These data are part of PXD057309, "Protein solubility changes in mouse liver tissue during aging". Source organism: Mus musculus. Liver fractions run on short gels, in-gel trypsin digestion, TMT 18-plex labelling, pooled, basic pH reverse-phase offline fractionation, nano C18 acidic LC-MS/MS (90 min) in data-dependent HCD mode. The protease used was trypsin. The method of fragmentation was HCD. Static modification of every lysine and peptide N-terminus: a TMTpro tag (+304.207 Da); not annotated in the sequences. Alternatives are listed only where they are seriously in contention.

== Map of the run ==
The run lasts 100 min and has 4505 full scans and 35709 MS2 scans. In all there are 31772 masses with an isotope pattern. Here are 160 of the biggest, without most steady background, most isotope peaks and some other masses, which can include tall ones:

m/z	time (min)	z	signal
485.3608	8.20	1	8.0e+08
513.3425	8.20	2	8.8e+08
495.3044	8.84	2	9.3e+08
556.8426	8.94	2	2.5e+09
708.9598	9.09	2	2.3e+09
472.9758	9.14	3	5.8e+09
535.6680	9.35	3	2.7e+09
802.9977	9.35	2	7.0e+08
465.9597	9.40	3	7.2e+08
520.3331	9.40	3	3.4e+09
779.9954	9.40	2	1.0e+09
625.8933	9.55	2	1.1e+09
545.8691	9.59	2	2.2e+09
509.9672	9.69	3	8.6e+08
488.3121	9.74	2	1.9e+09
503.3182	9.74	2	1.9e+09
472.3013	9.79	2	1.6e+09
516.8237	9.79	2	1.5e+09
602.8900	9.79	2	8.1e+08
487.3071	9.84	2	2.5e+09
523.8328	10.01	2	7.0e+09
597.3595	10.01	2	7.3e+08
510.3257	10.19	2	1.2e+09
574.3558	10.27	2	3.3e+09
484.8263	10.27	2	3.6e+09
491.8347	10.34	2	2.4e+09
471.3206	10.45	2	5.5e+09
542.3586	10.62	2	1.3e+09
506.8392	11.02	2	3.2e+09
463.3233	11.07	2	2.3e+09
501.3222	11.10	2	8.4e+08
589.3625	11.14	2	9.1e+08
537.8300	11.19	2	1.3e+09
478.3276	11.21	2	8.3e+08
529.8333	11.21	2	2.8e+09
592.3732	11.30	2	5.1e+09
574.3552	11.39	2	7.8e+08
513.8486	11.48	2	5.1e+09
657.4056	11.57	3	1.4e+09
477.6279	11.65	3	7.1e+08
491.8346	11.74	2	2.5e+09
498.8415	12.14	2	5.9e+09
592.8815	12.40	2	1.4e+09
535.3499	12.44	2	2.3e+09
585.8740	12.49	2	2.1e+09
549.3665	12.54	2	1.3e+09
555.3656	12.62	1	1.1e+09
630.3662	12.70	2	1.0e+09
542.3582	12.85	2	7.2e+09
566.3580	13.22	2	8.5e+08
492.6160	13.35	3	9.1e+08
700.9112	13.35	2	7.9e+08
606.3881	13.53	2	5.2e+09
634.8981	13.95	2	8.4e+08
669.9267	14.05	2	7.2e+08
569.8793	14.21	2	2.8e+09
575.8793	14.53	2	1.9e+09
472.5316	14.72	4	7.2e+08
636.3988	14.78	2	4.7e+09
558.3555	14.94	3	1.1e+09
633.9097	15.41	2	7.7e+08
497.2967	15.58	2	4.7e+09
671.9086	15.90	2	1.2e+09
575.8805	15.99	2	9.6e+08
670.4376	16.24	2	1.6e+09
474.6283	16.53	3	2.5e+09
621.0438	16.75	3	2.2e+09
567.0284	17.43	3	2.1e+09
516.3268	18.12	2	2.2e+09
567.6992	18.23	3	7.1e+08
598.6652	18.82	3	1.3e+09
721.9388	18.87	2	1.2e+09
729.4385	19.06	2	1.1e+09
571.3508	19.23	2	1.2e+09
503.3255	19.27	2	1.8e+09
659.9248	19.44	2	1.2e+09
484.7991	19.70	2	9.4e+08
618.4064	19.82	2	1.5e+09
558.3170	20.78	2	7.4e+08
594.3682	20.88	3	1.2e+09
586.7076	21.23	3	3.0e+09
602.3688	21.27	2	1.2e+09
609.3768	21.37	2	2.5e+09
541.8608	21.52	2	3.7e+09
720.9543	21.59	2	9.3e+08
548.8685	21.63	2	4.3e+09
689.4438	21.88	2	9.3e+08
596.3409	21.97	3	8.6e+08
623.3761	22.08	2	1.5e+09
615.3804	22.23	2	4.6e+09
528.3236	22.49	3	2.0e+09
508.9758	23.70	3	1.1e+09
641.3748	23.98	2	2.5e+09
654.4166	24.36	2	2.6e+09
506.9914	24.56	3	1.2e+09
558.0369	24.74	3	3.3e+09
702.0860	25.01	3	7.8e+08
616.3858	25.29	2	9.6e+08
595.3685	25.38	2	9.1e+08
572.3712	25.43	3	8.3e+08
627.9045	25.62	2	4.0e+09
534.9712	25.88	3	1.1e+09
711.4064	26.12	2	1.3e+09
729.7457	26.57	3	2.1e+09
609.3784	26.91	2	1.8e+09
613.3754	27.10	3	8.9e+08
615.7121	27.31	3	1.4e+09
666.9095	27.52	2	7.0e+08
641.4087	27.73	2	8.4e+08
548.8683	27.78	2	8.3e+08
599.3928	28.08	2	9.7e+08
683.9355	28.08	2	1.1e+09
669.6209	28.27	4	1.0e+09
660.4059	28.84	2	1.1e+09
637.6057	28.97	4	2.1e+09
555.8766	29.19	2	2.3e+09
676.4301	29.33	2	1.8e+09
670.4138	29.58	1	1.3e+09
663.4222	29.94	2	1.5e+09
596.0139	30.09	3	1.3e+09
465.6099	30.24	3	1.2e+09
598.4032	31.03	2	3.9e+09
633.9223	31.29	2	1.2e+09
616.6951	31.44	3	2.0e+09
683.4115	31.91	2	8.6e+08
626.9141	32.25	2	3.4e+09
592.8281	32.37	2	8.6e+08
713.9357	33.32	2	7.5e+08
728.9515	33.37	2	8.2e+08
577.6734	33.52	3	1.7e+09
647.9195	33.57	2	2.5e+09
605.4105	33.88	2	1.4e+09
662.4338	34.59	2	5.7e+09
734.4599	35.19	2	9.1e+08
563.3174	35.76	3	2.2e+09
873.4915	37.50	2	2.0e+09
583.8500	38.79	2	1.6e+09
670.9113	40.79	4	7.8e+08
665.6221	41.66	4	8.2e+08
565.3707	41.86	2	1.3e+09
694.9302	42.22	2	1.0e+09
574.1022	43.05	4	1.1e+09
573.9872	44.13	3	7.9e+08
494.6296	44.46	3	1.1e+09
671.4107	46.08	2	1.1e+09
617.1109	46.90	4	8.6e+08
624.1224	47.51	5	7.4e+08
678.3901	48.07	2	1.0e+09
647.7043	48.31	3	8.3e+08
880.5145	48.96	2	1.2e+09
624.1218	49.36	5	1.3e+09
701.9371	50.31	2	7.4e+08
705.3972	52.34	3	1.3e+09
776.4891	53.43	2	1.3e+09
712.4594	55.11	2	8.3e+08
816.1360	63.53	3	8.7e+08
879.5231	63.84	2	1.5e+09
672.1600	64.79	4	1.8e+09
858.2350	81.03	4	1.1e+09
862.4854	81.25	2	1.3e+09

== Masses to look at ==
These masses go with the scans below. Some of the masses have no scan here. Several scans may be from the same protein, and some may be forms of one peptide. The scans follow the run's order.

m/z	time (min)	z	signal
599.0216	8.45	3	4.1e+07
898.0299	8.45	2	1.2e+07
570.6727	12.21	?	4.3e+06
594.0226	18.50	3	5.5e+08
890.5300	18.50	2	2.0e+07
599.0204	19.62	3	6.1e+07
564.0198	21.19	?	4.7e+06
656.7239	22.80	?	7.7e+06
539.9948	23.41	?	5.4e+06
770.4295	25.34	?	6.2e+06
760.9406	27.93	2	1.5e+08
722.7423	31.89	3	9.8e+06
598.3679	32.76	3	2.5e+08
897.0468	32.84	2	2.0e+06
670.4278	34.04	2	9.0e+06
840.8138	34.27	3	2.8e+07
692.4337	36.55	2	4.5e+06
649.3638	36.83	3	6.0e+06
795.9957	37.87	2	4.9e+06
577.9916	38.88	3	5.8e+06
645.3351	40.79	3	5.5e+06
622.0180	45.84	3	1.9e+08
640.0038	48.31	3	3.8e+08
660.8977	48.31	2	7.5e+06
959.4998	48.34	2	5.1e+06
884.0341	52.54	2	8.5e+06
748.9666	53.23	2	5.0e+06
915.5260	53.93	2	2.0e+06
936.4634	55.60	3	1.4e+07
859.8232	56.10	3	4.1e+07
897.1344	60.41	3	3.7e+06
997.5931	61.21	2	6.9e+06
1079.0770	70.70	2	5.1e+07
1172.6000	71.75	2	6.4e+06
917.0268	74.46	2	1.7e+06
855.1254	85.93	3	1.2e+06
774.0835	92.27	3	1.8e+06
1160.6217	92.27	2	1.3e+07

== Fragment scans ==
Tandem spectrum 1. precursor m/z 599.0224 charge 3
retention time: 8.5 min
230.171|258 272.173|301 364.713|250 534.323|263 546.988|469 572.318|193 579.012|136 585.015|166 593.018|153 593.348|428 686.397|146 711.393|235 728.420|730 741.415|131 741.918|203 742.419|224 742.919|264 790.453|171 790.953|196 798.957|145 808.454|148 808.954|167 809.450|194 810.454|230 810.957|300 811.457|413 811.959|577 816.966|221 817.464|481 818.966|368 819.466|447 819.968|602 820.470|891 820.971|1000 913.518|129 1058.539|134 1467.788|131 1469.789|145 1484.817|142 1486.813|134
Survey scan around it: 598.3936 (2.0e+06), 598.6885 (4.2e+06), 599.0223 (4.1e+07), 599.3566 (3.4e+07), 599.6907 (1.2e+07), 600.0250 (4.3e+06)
Assignment: KAGSDAAASRPR
Chance of being right: 90%
Other contenders: none found
Fragment ions: y(7) 728.42, precursor-NH3^3 593.35, y(2) 272.17, b(5)^2 534.32, y(7)^2 364.71, y(7)-NH3 711.39, precursor-H2O^3 593.02, y(11) 1058.54

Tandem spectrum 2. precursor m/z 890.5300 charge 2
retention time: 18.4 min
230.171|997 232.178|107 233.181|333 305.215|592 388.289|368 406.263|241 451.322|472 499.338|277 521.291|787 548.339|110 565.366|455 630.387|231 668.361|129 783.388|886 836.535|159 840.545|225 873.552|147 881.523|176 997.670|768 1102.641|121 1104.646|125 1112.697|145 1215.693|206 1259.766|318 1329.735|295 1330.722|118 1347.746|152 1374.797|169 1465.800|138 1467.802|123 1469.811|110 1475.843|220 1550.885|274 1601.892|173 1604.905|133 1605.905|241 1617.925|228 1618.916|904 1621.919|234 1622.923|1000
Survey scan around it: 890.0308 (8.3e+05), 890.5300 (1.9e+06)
Assignment: TDFDKNK
Chance of being right: 99%
Other contenders: none found
Fragment ions: b(4) 783.39, b(2) 521.29, y(3) 997.67, intact tag 305.22, y(1) 451.32, y(2) 565.37, y(5) 1259.77, b(6) 1329.74, b(1) 406.26, y(5)^2 630.39, b(5) 1215.69, precursor-H2O^2 881.52, y(6) 1374.80, y(4) 1112.70, b(3) 668.36, y(2)-NH3 548.34

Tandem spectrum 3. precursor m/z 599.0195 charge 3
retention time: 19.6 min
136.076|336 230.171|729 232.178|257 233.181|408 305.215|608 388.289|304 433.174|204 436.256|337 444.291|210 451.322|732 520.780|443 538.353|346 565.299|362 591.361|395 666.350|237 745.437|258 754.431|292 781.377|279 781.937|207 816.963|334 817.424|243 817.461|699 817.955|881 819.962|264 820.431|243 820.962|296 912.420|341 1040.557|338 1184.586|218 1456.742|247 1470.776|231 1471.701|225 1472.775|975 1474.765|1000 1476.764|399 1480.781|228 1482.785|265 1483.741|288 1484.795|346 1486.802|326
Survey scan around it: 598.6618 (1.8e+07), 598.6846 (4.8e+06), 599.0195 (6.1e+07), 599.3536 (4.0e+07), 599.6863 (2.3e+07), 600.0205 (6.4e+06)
Assignment: MEESMKK
Chance of being right: 90%
Other contenders: none found
Fragment ions: y(1) 451.32, intact tag 305.22, b(2) 565.30, b(5) 912.42, b(1) 436.26, b(4) 781.38, a(3) 666.35

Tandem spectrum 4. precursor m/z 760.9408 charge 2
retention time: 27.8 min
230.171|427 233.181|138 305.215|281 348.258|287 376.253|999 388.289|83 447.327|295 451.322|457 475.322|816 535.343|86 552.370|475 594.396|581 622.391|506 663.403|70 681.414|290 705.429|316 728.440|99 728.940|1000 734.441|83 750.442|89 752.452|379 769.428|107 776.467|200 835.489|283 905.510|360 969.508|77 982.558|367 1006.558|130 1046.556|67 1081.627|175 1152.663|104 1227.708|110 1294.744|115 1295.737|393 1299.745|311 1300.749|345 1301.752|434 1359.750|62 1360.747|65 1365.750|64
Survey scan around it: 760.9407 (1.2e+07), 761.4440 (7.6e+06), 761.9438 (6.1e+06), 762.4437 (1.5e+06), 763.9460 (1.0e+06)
Assignment: AVFM[Oxidation]AETK
Chance of being right: 99%
Other contenders: none found
Fragment ions: precursor-CH4SO^2 728.94, b(1) 376.25, b(2) 475.32, a(3) 594.40, b(3) 622.39, y(2) 552.37, y(1) 451.32, y(4) 752.45, y(6)-CH4SO 982.56, b(6)-CH4SO 905.51, b(4)-CH4SO 705.43, a(2) 447.33, y(3) 681.41, a(1) 348.26, y(5)-CH4SO 835.49, intact tag 305.22, b(5)-CH4SO 776.47, y(7)-CH4SO 1081.63, b(7)-CH4SO 1006.56, b(4) 769.43, y(2)-NH3 535.34, y(4)-H2O 734.44, b(6) 969.51, y(3)-H2O 663.40, y(6) 1046.56

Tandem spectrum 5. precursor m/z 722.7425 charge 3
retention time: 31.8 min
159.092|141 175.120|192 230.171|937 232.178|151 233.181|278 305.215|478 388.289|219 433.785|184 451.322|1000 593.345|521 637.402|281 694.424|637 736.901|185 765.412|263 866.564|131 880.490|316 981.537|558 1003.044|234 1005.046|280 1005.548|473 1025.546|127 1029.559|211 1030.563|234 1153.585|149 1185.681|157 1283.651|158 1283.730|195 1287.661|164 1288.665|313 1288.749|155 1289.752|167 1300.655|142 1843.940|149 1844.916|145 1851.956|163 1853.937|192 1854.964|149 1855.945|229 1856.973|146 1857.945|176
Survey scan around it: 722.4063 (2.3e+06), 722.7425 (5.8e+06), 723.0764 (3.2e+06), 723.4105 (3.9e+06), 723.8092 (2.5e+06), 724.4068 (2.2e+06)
Assignment: KEFGDTGEGWK
Chance of being right: 99%
Other contenders: none found
Fragment ions: y(1) 451.32, y(3) 694.42, y(6) 981.54, b(5)^2 593.35, intact tag 305.22, y(5) 880.49, y(2) 637.40, b(9)^2 765.41, b(8)^2 736.90, b(2)^2 433.79, b(5) 1185.68, y(8) 1153.59, y(9) 1300.66, imm. W 159.09, b(2) 866.56

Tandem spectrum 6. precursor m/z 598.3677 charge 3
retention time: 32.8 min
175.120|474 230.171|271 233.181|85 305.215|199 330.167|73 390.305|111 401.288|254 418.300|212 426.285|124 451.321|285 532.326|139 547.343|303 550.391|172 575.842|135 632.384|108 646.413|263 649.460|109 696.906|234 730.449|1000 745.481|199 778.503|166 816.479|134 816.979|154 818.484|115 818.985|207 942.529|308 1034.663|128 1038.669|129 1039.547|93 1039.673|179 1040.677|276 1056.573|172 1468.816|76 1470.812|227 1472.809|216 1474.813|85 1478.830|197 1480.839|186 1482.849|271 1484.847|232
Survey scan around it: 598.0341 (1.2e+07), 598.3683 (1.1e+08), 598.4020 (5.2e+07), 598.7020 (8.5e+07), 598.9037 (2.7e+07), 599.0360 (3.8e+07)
Assignment: KNPDSLELIR
Chance of being right: 99%
Other contenders: none found
Fragment ions: y(6) 730.45, y(1) 175.12, y(8) 942.53, y(3) 401.29, b(7)^2 696.91, intact tag 305.22, y(9) 1056.57, b(4)^2 532.33, b(5)^2 575.84, b(2)^2 426.29, b(6)^2 632.38, y(9)-NH3 1039.55, internal SLE 330.17

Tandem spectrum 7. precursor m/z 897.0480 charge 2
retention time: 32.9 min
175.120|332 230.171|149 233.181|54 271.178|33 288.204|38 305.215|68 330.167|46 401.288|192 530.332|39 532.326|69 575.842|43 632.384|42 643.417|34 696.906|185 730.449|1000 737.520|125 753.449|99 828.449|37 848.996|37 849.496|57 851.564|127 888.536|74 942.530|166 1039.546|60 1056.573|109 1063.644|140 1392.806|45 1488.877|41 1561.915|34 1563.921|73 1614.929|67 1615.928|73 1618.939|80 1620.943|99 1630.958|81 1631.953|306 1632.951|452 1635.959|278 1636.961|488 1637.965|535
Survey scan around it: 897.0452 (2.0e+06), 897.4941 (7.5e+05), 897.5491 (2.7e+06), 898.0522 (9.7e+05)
The same neutral mass as scan 6, in a different charge state and at about the same time. The peaks in common include that scan's b(5)^2, b(6)^2, b(7)^2, y(1), y(3), y(6), y(8) and y(9).
Assignment: KNPDSLELIR
Chance of being right: 99%
Other contenders: none found
Fragment ions: y(6) 730.45, y(1) 175.12, y(3) 401.29, b(7)^2 696.91, y(8) 942.53, b(4) 1063.64, b(2) 851.56, b(1) 737.52, y(9) 1056.57, b(8)^2 753.45, precursor-NH3^2 888.54, intact tag 305.22, y(9)-NH3 1039.55, internal SLE 330.17, b(7) 1392.81, b(5)^2 575.84, b(6)^2 632.38, y(4) 530.33, y(2) 288.20, y(7)-NH3 828.45, y(5) 643.42, y(2)-NH3 271.18

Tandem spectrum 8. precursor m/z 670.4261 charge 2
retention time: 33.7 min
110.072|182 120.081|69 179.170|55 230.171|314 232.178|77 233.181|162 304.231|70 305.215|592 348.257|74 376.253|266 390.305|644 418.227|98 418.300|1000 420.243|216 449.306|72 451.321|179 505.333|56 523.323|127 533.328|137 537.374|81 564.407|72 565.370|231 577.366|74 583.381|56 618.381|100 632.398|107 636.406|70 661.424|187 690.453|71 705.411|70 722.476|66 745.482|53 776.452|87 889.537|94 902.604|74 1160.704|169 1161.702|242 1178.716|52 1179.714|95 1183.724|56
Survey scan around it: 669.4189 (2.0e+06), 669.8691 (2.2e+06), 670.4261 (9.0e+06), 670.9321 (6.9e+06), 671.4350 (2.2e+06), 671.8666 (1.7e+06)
Assignment: ALESALK
Chance of being right: 85%
Other contenders: DIVSGLK [5%]
Different peptides fit this precursor.
Fragment ions (first sequence): intact tag 305.22, b(1) 376.25, precursor-H2O^2 661.42, y(1) 451.32, b(3) 618.38, b(6) 889.54, b(5) 776.45, a(1) 348.26, y(2) 564.41, b(4) 705.41, y(4) 722.48

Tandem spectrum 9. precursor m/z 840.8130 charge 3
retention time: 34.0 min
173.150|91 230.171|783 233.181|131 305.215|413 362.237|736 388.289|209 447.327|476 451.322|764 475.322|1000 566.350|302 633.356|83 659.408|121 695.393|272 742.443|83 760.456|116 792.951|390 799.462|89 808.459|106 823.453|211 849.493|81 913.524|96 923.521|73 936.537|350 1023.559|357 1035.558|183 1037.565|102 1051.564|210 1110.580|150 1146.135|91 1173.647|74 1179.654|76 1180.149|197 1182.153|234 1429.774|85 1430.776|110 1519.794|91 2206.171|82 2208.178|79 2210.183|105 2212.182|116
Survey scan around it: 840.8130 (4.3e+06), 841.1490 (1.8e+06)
Assignment: GLPSTYNKDLQEDK
Chance of being right: 99%
Other contenders: none found
Fragment ions: b(2) 475.32, y(1) 451.32, b(1) 362.24, a(2) 447.33, intact tag 305.22, b(9)^2 792.95, y(12)^2 1023.56, y(5) 936.54, y(2) 566.35, y(3) 695.39, y(4) 823.45, y(6) 1051.56, b(13)^2 1035.56, b(4) 659.41, b(5) 760.46, b(7) 1037.57, b(11)^2 913.52, y(8)^2 799.46, y(7)^2 742.44, b(10)^2 849.49, b(6) 923.52

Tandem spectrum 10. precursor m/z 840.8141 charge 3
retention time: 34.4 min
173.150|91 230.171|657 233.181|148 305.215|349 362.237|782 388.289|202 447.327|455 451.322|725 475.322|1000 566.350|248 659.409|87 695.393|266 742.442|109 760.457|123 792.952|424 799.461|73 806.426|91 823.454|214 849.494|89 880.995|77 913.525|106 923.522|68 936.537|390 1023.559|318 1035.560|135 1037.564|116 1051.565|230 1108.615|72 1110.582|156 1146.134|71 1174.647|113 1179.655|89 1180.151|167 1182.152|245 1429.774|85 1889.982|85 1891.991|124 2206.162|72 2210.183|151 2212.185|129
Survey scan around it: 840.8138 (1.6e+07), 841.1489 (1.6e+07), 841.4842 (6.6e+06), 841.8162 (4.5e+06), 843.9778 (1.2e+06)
The same precursor as scan 9 and at about the same time. The peaks in common include that scan's y(2), y(3), y(4), y(5), y(6), y(7)^2, y(8)^2 and y(12)^2.
Assignment: GLPSTYNKDLQEDK
Chance of being right: 99%
Other contenders: none found
Fragment ions: b(2) 475.32, b(1) 362.24, y(1) 451.32, a(2) 447.33, b(9)^2 792.95, y(5) 936.54, intact tag 305.22, y(12)^2 1023.56, y(3) 695.39, y(2) 566.35, y(6) 1051.57, y(4) 823.45, b(13)^2 1035.56, b(5) 760.46, b(7) 1037.56, y(7)^2 742.44, b(11)^2 913.53, y(4)-NH3 806.43, b(10)^2 849.49, b(4) 659.41, y(9)^2 881.00, y(8)^2 799.46, b(6) 923.52

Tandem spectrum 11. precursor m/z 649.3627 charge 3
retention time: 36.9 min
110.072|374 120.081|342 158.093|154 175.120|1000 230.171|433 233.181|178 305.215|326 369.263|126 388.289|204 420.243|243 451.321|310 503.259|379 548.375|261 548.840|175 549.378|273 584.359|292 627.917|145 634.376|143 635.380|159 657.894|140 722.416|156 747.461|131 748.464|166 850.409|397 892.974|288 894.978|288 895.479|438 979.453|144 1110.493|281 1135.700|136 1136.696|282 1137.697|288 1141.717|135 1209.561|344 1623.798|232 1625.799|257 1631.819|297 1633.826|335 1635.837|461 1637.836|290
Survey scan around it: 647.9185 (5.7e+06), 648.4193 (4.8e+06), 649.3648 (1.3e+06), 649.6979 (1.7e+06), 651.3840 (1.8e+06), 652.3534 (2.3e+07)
Assignment: KVMEAFEQAER
Chance of being right: 99%
Other contenders: none found
Fragment ions: y(1) 175.12, y(7) 850.41, y(4) 503.26, y(10) 1209.56, imm. F 120.08, intact tag 305.22, b(5)^2 584.36, y(9) 1110.49, b(4)^2 548.84, b(7)^2 722.42, y(1)-NH3 158.09, y(8) 979.45, b(6)^2 657.89, b(1)^2 369.26

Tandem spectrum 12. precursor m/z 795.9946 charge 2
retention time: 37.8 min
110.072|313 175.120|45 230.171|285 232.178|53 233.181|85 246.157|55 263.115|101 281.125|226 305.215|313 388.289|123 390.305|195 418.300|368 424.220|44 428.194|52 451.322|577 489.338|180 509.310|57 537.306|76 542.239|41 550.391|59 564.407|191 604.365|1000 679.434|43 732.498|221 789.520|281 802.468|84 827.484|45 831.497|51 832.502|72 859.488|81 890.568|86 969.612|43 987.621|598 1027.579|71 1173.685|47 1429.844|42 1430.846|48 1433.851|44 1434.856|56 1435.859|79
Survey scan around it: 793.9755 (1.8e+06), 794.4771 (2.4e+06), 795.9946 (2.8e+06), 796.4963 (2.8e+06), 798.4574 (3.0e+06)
Assignment: LADPTGPALK
Chance of being right: 99%
Other contenders: none found
Fragment ions: b(3) 604.37, y(7) 987.62, y(1) 451.32, b(1) 418.30, intact tag 305.22, y(5) 789.52, y(4) 732.50, a(1) 390.31, y(2) 564.41, b(2) 489.34, y(6) 890.57, b(5) 802.47, b(6) 859.49, internal PTGPAL 537.31, b(8) 1027.58, a(6) 831.50, y(9) 1173.69, internal PTGPA 424.22, y(7)-H2O 969.61

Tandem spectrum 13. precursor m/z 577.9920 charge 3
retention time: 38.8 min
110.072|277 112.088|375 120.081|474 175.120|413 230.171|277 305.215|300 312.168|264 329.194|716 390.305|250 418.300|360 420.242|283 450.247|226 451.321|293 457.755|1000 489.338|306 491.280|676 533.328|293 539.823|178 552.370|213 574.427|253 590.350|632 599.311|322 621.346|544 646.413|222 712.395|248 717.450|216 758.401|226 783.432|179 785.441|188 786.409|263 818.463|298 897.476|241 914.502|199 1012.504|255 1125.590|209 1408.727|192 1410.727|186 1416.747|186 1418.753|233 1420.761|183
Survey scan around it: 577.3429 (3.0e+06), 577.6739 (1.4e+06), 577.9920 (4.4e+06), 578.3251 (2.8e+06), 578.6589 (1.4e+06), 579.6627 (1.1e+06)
Assignment: ADVLDNALMRPGR
Chance of being right: 90%
Other contenders: none found
Fragment ions: y(8)^2 457.76, y(3) 329.19, b(2) 491.28, b(3) 590.35, y(11)^2 621.35, y(1) 175.12, imm. R-NH3 112.09, y(5)-NH3 599.31, intact tag 305.22, b(5) 818.46, y(3)-NH3 312.17, y(9)-NH3 1012.50, y(6)-NH3 712.40, y(8)-NH3 897.48, y(10)-NH3 1125.59, y(8) 914.50, y(7)-NH3 783.43

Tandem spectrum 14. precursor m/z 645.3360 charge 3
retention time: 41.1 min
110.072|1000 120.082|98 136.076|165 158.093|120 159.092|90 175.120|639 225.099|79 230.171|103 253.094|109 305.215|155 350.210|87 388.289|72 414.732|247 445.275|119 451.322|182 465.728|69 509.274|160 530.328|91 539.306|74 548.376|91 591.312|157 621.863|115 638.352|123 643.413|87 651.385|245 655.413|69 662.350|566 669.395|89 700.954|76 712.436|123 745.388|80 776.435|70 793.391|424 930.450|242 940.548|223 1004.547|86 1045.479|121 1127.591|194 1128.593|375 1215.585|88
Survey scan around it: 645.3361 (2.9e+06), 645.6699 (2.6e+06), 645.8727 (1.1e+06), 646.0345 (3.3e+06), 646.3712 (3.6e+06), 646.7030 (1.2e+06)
Assignment: M[Oxidation]GPLGLDHMASSIER
Chance of being right: 99%
Other contenders: none found
Fragment ions: imm. H 110.07, y(1) 175.12, y(6) 662.35, y(7) 793.39, y(8) 930.45, b(7)-CH4SO 940.55, b(2) 509.27, y(5) 591.31, intact tag 305.22, b(5)-CH4SO 712.44, y(9) 1045.48, y(1)-NH3 158.09, b(2)-CH4SO 445.28, internal DH 253.09, y(11) 1215.59, b(7) 1004.55, internal DH-CO 225.10, b(5) 776.44, y(8)^2 465.73, b(4)-CH4SO 655.41

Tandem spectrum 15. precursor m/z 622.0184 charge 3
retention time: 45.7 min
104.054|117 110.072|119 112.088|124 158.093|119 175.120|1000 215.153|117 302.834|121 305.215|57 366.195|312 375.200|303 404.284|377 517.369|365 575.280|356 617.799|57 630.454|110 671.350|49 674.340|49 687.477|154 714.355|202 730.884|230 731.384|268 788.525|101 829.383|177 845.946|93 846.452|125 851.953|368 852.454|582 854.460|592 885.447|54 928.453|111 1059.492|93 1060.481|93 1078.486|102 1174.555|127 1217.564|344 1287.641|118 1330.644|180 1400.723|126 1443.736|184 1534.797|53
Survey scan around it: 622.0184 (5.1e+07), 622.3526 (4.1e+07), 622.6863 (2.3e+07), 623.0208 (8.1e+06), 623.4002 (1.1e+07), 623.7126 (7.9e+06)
Assignment: VLIGTMVDRAEAER
Chance of being right: 99%
Other contenders: none found
Fragment ions: y(1) 175.12, b(1) 404.28, b(2) 517.37, y(5) 575.28, y(11)-NH3 1217.56, y(6)^2 366.20, y(3) 375.20, y(6) 731.38, y(13)^2 730.88, y(6)-NH3 714.36, y(13)-NH3 1443.74, y(12)-NH3 1330.64, y(7)-NH3 829.38, b(4) 687.48, imm. R-NH3 112.09, y(1)-NH3 158.09, imm. M 104.05, y(8)-NH3 928.45, b(3) 630.45, b(5) 788.53, y(9)-NH3 1059.49, y(11)^2 617.80, intact tag 305.22, y(12)^2 674.34

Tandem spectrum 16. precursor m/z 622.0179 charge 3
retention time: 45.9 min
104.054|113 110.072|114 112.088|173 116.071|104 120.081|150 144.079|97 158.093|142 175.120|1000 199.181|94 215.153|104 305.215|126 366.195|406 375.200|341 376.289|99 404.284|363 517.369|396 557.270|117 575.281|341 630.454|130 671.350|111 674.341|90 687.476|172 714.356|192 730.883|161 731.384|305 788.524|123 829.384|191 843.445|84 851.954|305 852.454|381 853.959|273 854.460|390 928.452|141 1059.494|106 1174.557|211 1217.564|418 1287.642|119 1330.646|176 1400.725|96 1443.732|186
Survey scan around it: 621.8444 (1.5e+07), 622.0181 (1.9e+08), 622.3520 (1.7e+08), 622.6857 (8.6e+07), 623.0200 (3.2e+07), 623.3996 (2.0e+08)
The same precursor as scan 15 and at about the same time. Recurring here: scan 15's b(5), y(1), y(3), y(5), y(6), y(6)^2, y(12)^2 and y(13)^2.
Assignment: VLIGTMVDRAEAER
Chance of being right: 99%
Other contenders: none found
Fragment ions: y(1) 175.12, y(11)-NH3 1217.56, y(6)^2 366.20, b(2) 517.37, b(1) 404.28, y(3) 375.20, y(5) 575.28, y(6) 731.38, y(6)-NH3 714.36, y(7)-NH3 829.38, y(13)-NH3 1443.73, y(12)-NH3 1330.65, imm. R-NH3 112.09, b(4) 687.48, y(13)^2 730.88, y(1)-NH3 158.09, y(8)-NH3 928.45, b(3) 630.45, intact tag 305.22, b(5) 788.52, y(5)-H2O 557.27, imm. M 104.05, y(9)-NH3 1059.49, a(1) 376.29, y(12)^2 674.34

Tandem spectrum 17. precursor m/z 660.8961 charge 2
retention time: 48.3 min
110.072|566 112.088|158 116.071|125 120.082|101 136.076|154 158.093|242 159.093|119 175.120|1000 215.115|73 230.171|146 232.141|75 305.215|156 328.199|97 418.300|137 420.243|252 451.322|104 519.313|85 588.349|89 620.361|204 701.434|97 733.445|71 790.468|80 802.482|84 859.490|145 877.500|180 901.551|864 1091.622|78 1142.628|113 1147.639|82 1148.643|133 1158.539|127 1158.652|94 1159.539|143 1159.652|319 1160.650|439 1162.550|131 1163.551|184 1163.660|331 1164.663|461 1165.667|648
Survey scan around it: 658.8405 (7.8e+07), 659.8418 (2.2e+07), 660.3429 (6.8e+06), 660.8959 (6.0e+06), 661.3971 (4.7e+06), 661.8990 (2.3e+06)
Assignment: DVTLGSVLGR
Chance of being right: 99%
Other contenders: none found
Fragment ions: y(1) 175.12, y(9) 901.55, b(1) 420.24, y(1)-NH3 158.09, b(3) 620.36, b(6) 877.50, imm. R-NH3 112.09, intact tag 305.22, b(6)-H2O 859.49, y(3)-NH3 328.20, y(7) 701.43, y(6) 588.35, b(2) 519.31, y(8) 802.48, b(5) 790.47, y(2) 232.14, y(2)-NH3 215.12, b(4) 733.45

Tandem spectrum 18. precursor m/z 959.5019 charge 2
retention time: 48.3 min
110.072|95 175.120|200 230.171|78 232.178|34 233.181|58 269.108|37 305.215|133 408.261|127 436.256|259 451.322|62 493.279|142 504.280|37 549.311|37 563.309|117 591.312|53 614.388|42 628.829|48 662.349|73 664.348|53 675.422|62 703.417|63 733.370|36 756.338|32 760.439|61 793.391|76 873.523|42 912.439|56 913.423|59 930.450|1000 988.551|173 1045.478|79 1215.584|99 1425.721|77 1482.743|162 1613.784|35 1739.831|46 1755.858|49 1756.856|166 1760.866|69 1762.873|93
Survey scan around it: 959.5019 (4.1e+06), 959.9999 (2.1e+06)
Relative to scan 14, the neutral mass is about 16.00 Da lighter. Recurring here: that scan's y(1), y(5), y(6), y(7), y(8), y(9) and y(11). Shifted by that mass: scan 14's b(2) to 493.28, b(5) to 760.44, b(7) to 988.55.
Assignment: MGPLGLDHMASSIER
Chance of being right: 99%
Other contenders: none found
Fragment ions: y(8) 930.45, b(1) 436.26, y(1) 175.12, b(7) 988.55, y(14) 1482.74, b(2) 493.28, intact tag 305.22, a(1) 408.26, b(8)^2 563.31, y(11) 1215.58, imm. H 110.07, y(9) 1045.48, y(13) 1425.72, y(7) 793.39, y(6) 662.35, b(4) 703.42, a(4) 675.42, b(5) 760.44, y(8)-NH3 913.42, y(8)-H2O 912.44, y(5) 591.31, b(10)^2 664.35, b(9)^2 628.83, b(6) 873.52, y(4) 504.28, internal HM 269.11

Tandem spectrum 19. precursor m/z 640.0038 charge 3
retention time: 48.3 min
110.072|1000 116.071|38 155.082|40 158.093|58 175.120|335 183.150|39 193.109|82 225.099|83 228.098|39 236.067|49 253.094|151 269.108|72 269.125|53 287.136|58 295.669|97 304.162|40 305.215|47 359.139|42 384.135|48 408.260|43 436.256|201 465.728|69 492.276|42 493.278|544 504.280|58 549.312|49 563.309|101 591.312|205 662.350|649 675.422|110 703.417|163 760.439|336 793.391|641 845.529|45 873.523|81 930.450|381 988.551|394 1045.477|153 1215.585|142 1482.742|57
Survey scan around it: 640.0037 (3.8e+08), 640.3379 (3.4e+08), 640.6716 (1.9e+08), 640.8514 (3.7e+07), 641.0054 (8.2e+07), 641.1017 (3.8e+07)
The same neutral mass as scan 18, at another charge and at about the same time. Shared peaks include scan 18's y(4), y(5), y(6), y(7), y(8), y(9), y(11) and y(14).
Assignment: MGPLGLDHMASSIER
Chance of being right: 99%
Other contenders: none found
Fragment ions: imm. H 110.07, y(6) 662.35, y(7) 793.39, b(2) 493.28, b(7) 988.55, y(8) 930.45, b(5) 760.44, y(1) 175.12, y(5) 591.31, b(1) 436.26, b(4) 703.42, y(9) 1045.48, internal DH 253.09, y(11) 1215.59, a(4) 675.42, b(8)^2 563.31, internal DH-CO 225.10, b(6) 873.52, internal HM 269.11, y(8)^2 465.73, y(1)-NH3 158.09, y(4) 504.28, y(2)-NH3 287.14, y(14) 1482.74, internal DHM 384.14, intact tag 305.22, a(6) 845.53, a(1) 408.26, y(2) 304.16, internal GP 155.08

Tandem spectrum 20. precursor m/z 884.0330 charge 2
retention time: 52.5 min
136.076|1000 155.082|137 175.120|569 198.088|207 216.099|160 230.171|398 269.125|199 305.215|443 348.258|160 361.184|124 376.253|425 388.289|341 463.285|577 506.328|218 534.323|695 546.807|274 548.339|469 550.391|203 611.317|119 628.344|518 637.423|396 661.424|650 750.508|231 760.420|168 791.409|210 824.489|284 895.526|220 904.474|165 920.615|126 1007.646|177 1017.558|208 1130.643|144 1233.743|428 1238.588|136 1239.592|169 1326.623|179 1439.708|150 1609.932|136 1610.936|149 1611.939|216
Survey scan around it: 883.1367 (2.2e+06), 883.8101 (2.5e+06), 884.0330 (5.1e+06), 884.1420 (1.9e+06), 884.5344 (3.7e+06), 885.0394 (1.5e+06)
Assignment: ASAPESGLLSKV
Chance of being right: 99%
Other contenders: none found
Fragment ions: b(3) 534.32, b(2) 463.29, intact tag 305.22, y(9) 1233.74, b(1) 376.25, y(3) 637.42, y(4) 750.51, a(3) 506.33, b(8) 1017.56, y(2) 550.39, y(7) 1007.65, b(5) 760.42, b(7) 904.47, a(1) 348.26, b(9) 1130.64, y(6) 920.62

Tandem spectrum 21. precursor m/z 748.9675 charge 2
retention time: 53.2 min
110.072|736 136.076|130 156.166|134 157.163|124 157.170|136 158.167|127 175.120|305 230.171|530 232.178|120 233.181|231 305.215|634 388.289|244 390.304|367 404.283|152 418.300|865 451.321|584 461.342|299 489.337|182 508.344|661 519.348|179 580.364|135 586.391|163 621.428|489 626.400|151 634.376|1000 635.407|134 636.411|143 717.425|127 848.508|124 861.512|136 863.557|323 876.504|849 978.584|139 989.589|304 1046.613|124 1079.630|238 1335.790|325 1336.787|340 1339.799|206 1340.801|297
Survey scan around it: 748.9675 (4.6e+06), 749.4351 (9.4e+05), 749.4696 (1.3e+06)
Assignment: LTDLELGK
Chance of being right: 99%
Other contenders: none found
Fragment ions: b(3) 634.38, b(1) 418.30, b(5) 876.50, y(2) 508.34, intact tag 305.22, y(1) 451.32, y(3) 621.43, a(1) 390.30, y(5) 863.56, b(6) 989.59, y(7) 1079.63, b(2) 519.35, y(6) 978.58, b(7) 1046.61, a(5) 848.51

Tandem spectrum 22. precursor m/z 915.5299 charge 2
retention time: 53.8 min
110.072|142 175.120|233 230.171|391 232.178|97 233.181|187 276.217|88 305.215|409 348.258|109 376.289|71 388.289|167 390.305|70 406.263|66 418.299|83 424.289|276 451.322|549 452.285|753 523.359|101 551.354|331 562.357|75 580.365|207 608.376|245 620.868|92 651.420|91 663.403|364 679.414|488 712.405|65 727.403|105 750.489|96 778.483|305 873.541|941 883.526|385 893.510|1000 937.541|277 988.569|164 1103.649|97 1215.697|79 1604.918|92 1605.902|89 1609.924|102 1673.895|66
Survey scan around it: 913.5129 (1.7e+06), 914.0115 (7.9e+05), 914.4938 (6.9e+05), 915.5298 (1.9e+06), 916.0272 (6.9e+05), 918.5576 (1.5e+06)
Assignment: FVGAVDPIM[Oxidation]EK
Chance of being right: 99%
Other contenders: none found
Fragment ions: b(6) 893.51, y(5)-CH4SO 873.54, b(1) 452.29, y(1) 451.32, b(4) 679.41, intact tag 305.22, precursor-CH4SO^2 883.53, y(3)-CH4SO 663.40, b(2) 551.35, b(5) 778.48, y(5) 937.54, a(1) 424.29, b(3) 608.38, y(2) 580.37, y(6)-CH4SO 988.57, y(3) 727.40, a(2) 523.36, b(8) 1103.65, a(5) 750.49, a(4) 651.42, y(9)-CH4SO 1215.70, y(2)-H2O 562.36

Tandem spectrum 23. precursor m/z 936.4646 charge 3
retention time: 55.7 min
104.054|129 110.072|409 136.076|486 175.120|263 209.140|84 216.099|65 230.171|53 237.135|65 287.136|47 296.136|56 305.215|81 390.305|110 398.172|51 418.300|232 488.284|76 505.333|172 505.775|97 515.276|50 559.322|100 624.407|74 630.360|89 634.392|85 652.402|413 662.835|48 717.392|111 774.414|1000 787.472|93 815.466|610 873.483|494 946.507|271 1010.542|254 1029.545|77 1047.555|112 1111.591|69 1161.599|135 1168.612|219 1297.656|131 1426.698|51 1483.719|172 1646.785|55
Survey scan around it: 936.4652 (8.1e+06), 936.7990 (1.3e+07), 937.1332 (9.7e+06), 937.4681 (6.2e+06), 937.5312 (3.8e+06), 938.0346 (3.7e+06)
Assignment: ISFYMTNYGEEGTHVGSAAALER
Chance of being right: 99%
Other contenders: none found
Fragment ions: y(8) 774.41, b(4) 815.47, y(9) 873.48, imm. Y 136.08, b(3) 652.40, imm. H 110.07, b(5) 946.51, y(1) 175.12, y(10) 1010.54, b(1) 418.30, y(12) 1168.61, y(15) 1483.72, b(2) 505.33, b(7) 1161.60, y(13) 1297.66, imm. M 104.05, b(6) 1047.56, y(7) 717.39, a(1) 390.31, y(5) 559.32, y(10)^2 505.78, a(4) 787.47, y(6) 630.36, b(3)-H2O 634.39, internal HV-CO 209.14, intact tag 305.22, b(6)-H2O 1029.55, y(4) 488.28, a(3) 624.41, y(11) 1111.59, internal HV 237.14, internal TN 216.10, internal GTH 296.14, y(16) 1646.79, internal SFY 398.17, y(14) 1426.70, y(2)-NH3 287.14

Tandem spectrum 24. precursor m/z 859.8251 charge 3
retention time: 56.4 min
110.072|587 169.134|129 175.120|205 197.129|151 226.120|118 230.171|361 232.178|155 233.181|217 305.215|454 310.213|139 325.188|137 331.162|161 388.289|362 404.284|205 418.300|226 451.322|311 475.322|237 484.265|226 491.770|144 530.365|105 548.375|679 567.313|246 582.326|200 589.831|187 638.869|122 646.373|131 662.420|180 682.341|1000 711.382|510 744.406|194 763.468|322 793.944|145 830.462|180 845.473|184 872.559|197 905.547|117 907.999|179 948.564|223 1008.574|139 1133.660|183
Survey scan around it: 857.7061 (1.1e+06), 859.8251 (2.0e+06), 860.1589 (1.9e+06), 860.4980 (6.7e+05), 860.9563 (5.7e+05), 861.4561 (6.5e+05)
Assignment: FDDPKFEVIDKPQS
Chance of being right: 90%
Other contenders: none found
Fragment ions: b(3) 682.34, intact tag 305.22, y(4) 763.47, b(2) 567.31, y(11)^2 948.56, b(7)^2 744.41, b(10)^2 908.00, y(3) 331.16, b(8)^2 793.94, internal PKFEV 905.55

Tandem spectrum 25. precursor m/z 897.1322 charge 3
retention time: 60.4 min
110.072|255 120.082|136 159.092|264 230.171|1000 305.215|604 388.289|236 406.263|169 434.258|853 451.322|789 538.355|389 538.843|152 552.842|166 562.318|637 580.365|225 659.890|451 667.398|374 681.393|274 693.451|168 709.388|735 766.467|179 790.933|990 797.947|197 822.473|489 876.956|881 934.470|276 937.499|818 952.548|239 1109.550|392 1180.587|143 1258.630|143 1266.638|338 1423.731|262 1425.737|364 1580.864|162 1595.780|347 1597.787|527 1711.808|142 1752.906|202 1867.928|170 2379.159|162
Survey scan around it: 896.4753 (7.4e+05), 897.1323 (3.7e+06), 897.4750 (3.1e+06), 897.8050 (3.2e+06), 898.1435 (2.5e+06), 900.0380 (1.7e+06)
Assignment: EQFLDGDAWTNRWVESK
Chance of being right: 90%
Other contenders: none found
Fragment ions: y(10)^2 790.93, y(12)^2 876.96, b(1) 434.26, b(5) 937.50, y(1) 451.32, b(3) 709.39, b(2) 562.32, intact tag 305.22, b(4) 822.47, b(7) 1109.55, y(2) 538.36, y(3) 667.40, y(13)^2 934.47, a(3) 681.39, imm. W 159.09, y(5) 952.55, y(12) 1752.91, y(4) 766.47, y(13) 1867.93, a(1) 406.26, y(10) 1580.86, b(8) 1180.59, imm. F 120.08

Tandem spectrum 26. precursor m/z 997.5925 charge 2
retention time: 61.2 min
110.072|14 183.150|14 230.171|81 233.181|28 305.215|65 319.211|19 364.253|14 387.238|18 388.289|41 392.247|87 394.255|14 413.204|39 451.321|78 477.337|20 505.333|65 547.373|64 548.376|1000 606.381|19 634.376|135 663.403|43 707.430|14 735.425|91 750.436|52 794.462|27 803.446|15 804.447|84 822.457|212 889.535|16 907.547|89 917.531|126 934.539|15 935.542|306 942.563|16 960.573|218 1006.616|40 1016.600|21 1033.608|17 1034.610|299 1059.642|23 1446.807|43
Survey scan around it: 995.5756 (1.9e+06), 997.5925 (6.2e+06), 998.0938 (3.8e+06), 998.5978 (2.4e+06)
Assignment: SLETSLVPLSDPK
Chance of being right: 99%
Other contenders: none found
Fragment ions: y(2) 548.38, b(6) 935.54, b(7) 1034.61, y(6) 960.57, b(5) 822.46, b(3) 634.38, b(6)-H2O 917.53, b(4) 735.43, a(6) 907.55, b(1) 392.25, b(5)-H2O 804.45, y(1) 451.32, intact tag 305.22, b(2) 505.33, y(4) 750.44, y(3) 663.40, b(11) 1446.81, a(7) 1006.62, internal PLSD 413.20, a(5) 794.46, y(7) 1059.64, b(7)-H2O 1016.60, a(2) 477.34, a(3) 606.38, y(6)-H2O 942.56, a(4) 707.43, a(1) 364.25

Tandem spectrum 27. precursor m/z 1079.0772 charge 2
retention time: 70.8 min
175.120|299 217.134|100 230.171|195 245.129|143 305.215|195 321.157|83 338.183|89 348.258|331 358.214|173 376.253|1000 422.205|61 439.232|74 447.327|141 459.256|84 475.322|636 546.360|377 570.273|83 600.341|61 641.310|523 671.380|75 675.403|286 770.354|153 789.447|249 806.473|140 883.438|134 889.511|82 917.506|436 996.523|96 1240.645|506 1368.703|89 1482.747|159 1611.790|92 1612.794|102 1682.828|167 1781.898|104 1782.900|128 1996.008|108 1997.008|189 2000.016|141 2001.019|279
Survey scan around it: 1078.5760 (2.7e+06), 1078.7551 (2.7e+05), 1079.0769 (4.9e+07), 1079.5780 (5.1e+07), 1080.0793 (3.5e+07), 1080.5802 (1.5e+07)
Assignment: AVAENQPFLIEAMTYR
Chance of being right: 99%
Other contenders: none found
Fragment ions: b(1) 376.25, b(2) 475.32, y(5) 641.31, y(10) 1240.65, b(6) 917.51, b(3) 546.36, a(1) 348.26, y(1) 175.12, b(4) 675.40, b(5) 789.45, intact tag 305.22, internal PFL 358.21, y(14) 1682.83, y(12) 1482.75, y(6) 770.35, internal PF 245.13, a(2) 447.33, y(7) 883.44, y(15) iso1 1782.90, y(15) 1781.90, y(13) iso1 1612.79, internal PF-CO 217.13, y(8) 996.52, y(13) 1611.79, y(2) 338.18, y(11) 1368.70, y(4) 570.27, y(2)-NH3 321.16, a(6) 889.51, internal PFLIEA 671.38, y(3) 439.23, y(3)-NH3 422.21, internal PFLIE 600.34

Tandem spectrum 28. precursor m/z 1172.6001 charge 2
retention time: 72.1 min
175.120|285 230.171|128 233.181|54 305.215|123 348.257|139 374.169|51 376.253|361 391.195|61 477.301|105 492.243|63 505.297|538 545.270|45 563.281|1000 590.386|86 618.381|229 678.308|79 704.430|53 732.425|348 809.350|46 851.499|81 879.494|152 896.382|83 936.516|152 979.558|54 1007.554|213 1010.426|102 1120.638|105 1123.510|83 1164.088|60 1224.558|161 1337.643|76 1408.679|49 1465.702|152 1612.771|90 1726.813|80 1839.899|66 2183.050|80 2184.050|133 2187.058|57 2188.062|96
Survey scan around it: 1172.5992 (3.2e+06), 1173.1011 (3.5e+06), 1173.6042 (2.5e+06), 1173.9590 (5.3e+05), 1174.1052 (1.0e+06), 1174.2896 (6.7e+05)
Assignment: AELNFGAITLNSMDATSER
Chance of being right: 99%
Other contenders: none found
Fragment ions: y(5) 563.28, b(2) 505.30, b(1) 376.25, b(4) 732.43, y(1) 175.12, b(3) 618.38, b(7) 1007.55, y(11) 1224.56, b(5) 879.49, b(6) 936.52, y(14) 1465.70, a(1) 348.26, intact tag 305.22, b(8) 1120.64, a(2) 477.30, y(9) 1010.43, y(15) 1612.77, a(3) 590.39, y(10) 1123.51, y(8) 896.38, a(5) 851.50, y(16) 1726.81, y(6) 678.31, y(12) 1337.64, y(17) 1839.90, y(4) 492.24, y(3) 391.20, precursor-NH3^2 1164.09, a(7) 979.56, a(4) 704.43, y(3)-NH3 374.17, y(13) 1408.68, y(7) 809.35, y(5)-H2O 545.27

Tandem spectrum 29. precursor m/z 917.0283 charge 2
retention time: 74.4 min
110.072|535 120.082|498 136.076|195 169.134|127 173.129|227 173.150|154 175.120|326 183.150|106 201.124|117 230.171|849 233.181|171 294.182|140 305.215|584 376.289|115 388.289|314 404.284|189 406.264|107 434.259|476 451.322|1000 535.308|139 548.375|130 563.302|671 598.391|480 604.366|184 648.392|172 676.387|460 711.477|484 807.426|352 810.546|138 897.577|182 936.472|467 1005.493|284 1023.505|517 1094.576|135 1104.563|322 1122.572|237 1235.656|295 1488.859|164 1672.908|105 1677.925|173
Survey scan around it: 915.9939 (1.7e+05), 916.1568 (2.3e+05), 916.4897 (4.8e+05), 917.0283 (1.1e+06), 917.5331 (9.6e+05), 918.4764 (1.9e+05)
Assignment: EEIMESVLFK
Chance of being right: 99%
Other contenders: none found
Fragment ions: y(1) 451.32, b(2) 563.30, intact tag 305.22, b(6) 1023.51, imm. F 120.08, y(3) 711.48, y(2) 598.39, b(1) 434.26, b(5) 936.47, b(3) 676.39, b(4) 807.43, b(7)-H2O 1104.56, b(8) 1235.66, b(6)-H2O 1005.49, b(7) 1122.57, y(5) 897.58, a(3) 648.39, a(2) 535.31, y(4) 810.55, a(7) 1094.58, a(1) 406.26

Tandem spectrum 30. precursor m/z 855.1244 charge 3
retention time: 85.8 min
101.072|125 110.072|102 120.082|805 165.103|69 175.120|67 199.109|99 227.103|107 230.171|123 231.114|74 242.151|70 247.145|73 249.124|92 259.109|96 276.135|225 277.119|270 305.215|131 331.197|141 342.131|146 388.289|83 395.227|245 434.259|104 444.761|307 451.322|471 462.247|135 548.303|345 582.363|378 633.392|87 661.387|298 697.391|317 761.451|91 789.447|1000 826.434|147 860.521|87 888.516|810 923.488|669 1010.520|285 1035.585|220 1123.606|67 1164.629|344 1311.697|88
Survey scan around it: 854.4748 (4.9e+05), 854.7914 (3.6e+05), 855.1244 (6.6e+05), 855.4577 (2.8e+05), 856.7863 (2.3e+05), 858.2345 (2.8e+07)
Assignment: ENLQVFEFQLSPEDMK as its M+1 isotope
Chance of being right: 90%
Other contenders: none found
Fragment ions: b(4) 789.45, b(5) 888.52, imm. F 120.08, y(5) 923.49, y(1) 451.32, y(2) 582.36, b(2) 548.30, b(7) 1164.63, y(3) 697.39, b(3) 661.39, y(6) 1010.52, internal FE 277.12, internal FQ 276.14, b(6) 1035.59, y(4) 826.43, internal PED 342.13, y(5)^2 462.25, intact tag 305.22, imm. Q 101.07, internal PE 227.10, b(1) 434.26, internal PE-CO 199.11, internal FE-H2O 259.11, internal FE-CO 249.12, a(4) 761.45, b(8) 1311.70, a(3) 633.39, a(5) 860.52, internal VF 247.15, internal LQ 242.15, y(7) 1123.61

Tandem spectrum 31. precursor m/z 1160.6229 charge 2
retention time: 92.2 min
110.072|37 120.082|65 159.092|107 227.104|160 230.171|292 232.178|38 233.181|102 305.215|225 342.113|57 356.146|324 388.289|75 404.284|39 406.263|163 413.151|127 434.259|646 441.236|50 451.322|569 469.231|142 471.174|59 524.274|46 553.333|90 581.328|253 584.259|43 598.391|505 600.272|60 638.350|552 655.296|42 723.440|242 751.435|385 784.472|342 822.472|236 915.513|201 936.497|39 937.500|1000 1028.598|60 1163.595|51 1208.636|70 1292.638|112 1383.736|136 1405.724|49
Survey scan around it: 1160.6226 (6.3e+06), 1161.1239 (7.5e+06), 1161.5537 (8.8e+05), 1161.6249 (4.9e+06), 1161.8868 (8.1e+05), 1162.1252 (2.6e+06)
Assignment: EFGIADPEEIMWFK
Chance of being right: 99%
Other contenders: none found
Fragment ions: b(6) 937.50, b(1) 434.26, y(1) 451.32, b(3) 638.35, y(2) 598.39, b(4) 751.44, y(3) 784.47, internal PEE 356.15, b(2) 581.33, a(4) 723.44, b(5) 822.47, intact tag 305.22, y(4) 915.51, a(1) 406.26, internal PE 227.10, internal PEEI 469.23, y(8) 1383.74, b(9) 1292.64, imm. W 159.09, a(2) 553.33, imm. F 120.08, y(5) 1028.60, internal PEEIM 600.27, internal DPEE 471.17, b(8) 1163.60, b(10) 1405.72

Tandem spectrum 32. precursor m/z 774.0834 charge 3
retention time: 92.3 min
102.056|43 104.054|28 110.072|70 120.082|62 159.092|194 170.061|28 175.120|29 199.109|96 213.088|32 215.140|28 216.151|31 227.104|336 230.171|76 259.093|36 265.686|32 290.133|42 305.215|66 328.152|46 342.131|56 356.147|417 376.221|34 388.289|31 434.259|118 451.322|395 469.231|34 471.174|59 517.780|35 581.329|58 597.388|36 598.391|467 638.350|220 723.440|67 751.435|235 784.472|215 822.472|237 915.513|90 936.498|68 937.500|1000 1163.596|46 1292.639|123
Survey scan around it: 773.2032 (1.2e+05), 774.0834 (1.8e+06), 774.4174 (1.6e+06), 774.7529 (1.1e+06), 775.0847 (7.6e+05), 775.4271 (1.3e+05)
Same neutral mass as scan 31, in a different charge state and at about the same time. Shared peaks include scan 31's b(5), b(6), b(8), b(9), y(1), y(2), y(3) and y(4).
Assignment: EFGIADPEEIMWFK
Chance of being right: 99%
Other contenders: none found
Fragment ions: b(6) 937.50, y(2) 598.39, internal PEE 356.15, y(1) 451.32, internal PE 227.10, b(5) 822.47, b(4) 751.44, b(3) 638.35, y(3) 784.47, imm. W 159.09, b(9) 1292.64, b(1) 434.26, internal PE-CO 199.11, y(4) 915.51, a(4) 723.44, intact tag 305.22, imm. F 120.08, internal DPEE 471.17, b(2) 581.33, internal DPE 342.13, b(8) 1163.60, imm. E 102.06, internal EE 259.09, internal PEEI 469.23, internal DP 213.09, imm. M 104.05

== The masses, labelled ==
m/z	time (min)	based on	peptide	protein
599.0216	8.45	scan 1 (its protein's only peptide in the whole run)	KAGSDAAASRPR	Rpl6 (rests on one peptide)
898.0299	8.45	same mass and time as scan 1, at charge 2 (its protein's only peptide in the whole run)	KAGSDAAASRPR	Rpl6 (rests on one peptide)
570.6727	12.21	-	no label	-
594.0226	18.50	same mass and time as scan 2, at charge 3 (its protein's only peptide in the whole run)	TDFDKNK	Idh2 (rests on one peptide)
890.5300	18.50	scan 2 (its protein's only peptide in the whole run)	TDFDKNK	Idh2 (rests on one peptide)
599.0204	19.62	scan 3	MEESMKK	Hnrnpm
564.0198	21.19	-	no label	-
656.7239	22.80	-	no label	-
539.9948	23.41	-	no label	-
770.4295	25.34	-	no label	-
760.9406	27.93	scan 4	AVFM[Oxidation]AETK	Asl
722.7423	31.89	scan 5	KEFGDTGEGWK	Nucb1
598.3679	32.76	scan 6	KNPDSLELIR	Asl
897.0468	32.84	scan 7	KNPDSLELIR	Asl
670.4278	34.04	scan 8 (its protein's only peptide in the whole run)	ALESALK	Kif5b (or a close relative) (rests on one peptide)
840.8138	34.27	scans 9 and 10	GLPSTYNKDLQEDK	Asl
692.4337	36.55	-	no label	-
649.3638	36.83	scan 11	KVMEAFEQAER	Bckdha
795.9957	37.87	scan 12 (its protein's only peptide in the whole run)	LADPTGPALK	Septin9 (rests on one peptide)
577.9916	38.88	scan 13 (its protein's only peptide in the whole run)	ADVLDNALMRPGR	Spg7 (rests on one peptide)
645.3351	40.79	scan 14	M[Oxidation]GPLGLDHMASSIER	Hnrnpm
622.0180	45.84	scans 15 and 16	VLIGTMVDRAEAER	Asl
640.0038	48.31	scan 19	MGPLGLDHMASSIER	Hnrnpm
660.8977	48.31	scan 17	DVTLGSVLGR	Acox1
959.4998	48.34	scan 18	MGPLGLDHMASSIER	Hnrnpm
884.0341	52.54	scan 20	ASAPESGLLSKV	Isoc1
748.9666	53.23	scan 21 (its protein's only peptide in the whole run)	LTDLELGK	Vps54 (rests on one peptide)
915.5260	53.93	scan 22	FVGAVDPIM[Oxidation]EK	Asl
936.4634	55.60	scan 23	ISFYMTNYGEEGTHVGSAAALER	Bckdha
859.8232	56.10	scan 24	FDDPKFEVIDKPQS	Atp5pf
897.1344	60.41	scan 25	EQFLDGDAWTNRWVESK	Calr
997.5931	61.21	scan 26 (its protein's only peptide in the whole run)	SLETSLVPLSDPK	Galk1 (rests on one peptide)
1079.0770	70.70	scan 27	AVAENQPFLIEAMTYR	Bckdha
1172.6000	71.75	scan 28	AELNFGAITLNSMDATSER	Asl
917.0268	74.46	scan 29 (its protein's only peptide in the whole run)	EEIMESVLFK	Atxn2 (rests on one peptide)
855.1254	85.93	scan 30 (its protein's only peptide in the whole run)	ENLQVFEFQLSPEDMK as its M+1 isotope	Akr1c12 (rests on one peptide)
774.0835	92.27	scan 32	EFGIADPEEIMWFK	Acox1
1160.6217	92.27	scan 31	EFGIADPEEIMWFK	Acox1

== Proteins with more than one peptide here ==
- Scans 3, 14, 18 and 19: 2 peptides of Heterogeneous nuclear ribonucleoprotein M (Hnrnpm, Q9D0E1). These scans cover residues 120-126 and 456-470 of its 729 residues.
- Scans 4, 6, 7, 9, 10, 15, 16, 22 and 28: 6 peptides of Argininosuccinate lyase (Asl, Q91YI0). These scans cover residues 13-23, 138-151, 218-236, 288-297, 316-329 and 394-401 of its 464 residues.
- Scans 11, 23 and 27: 3 peptides of 2-oxoisovalerate dehydrogenase subunit alpha, mitochondrial (Bckdha, P50136). These scans cover residues 125-147, 314-329 and 386-396 of its 442 residues.
- Scans 17, 31 and 32: 2 peptides of Peroxisomal acyl-coenzyme A oxidase 1 (Acox1, Q9R0H0). These scans cover residues 76-89 and 614-623 of its 661 residues.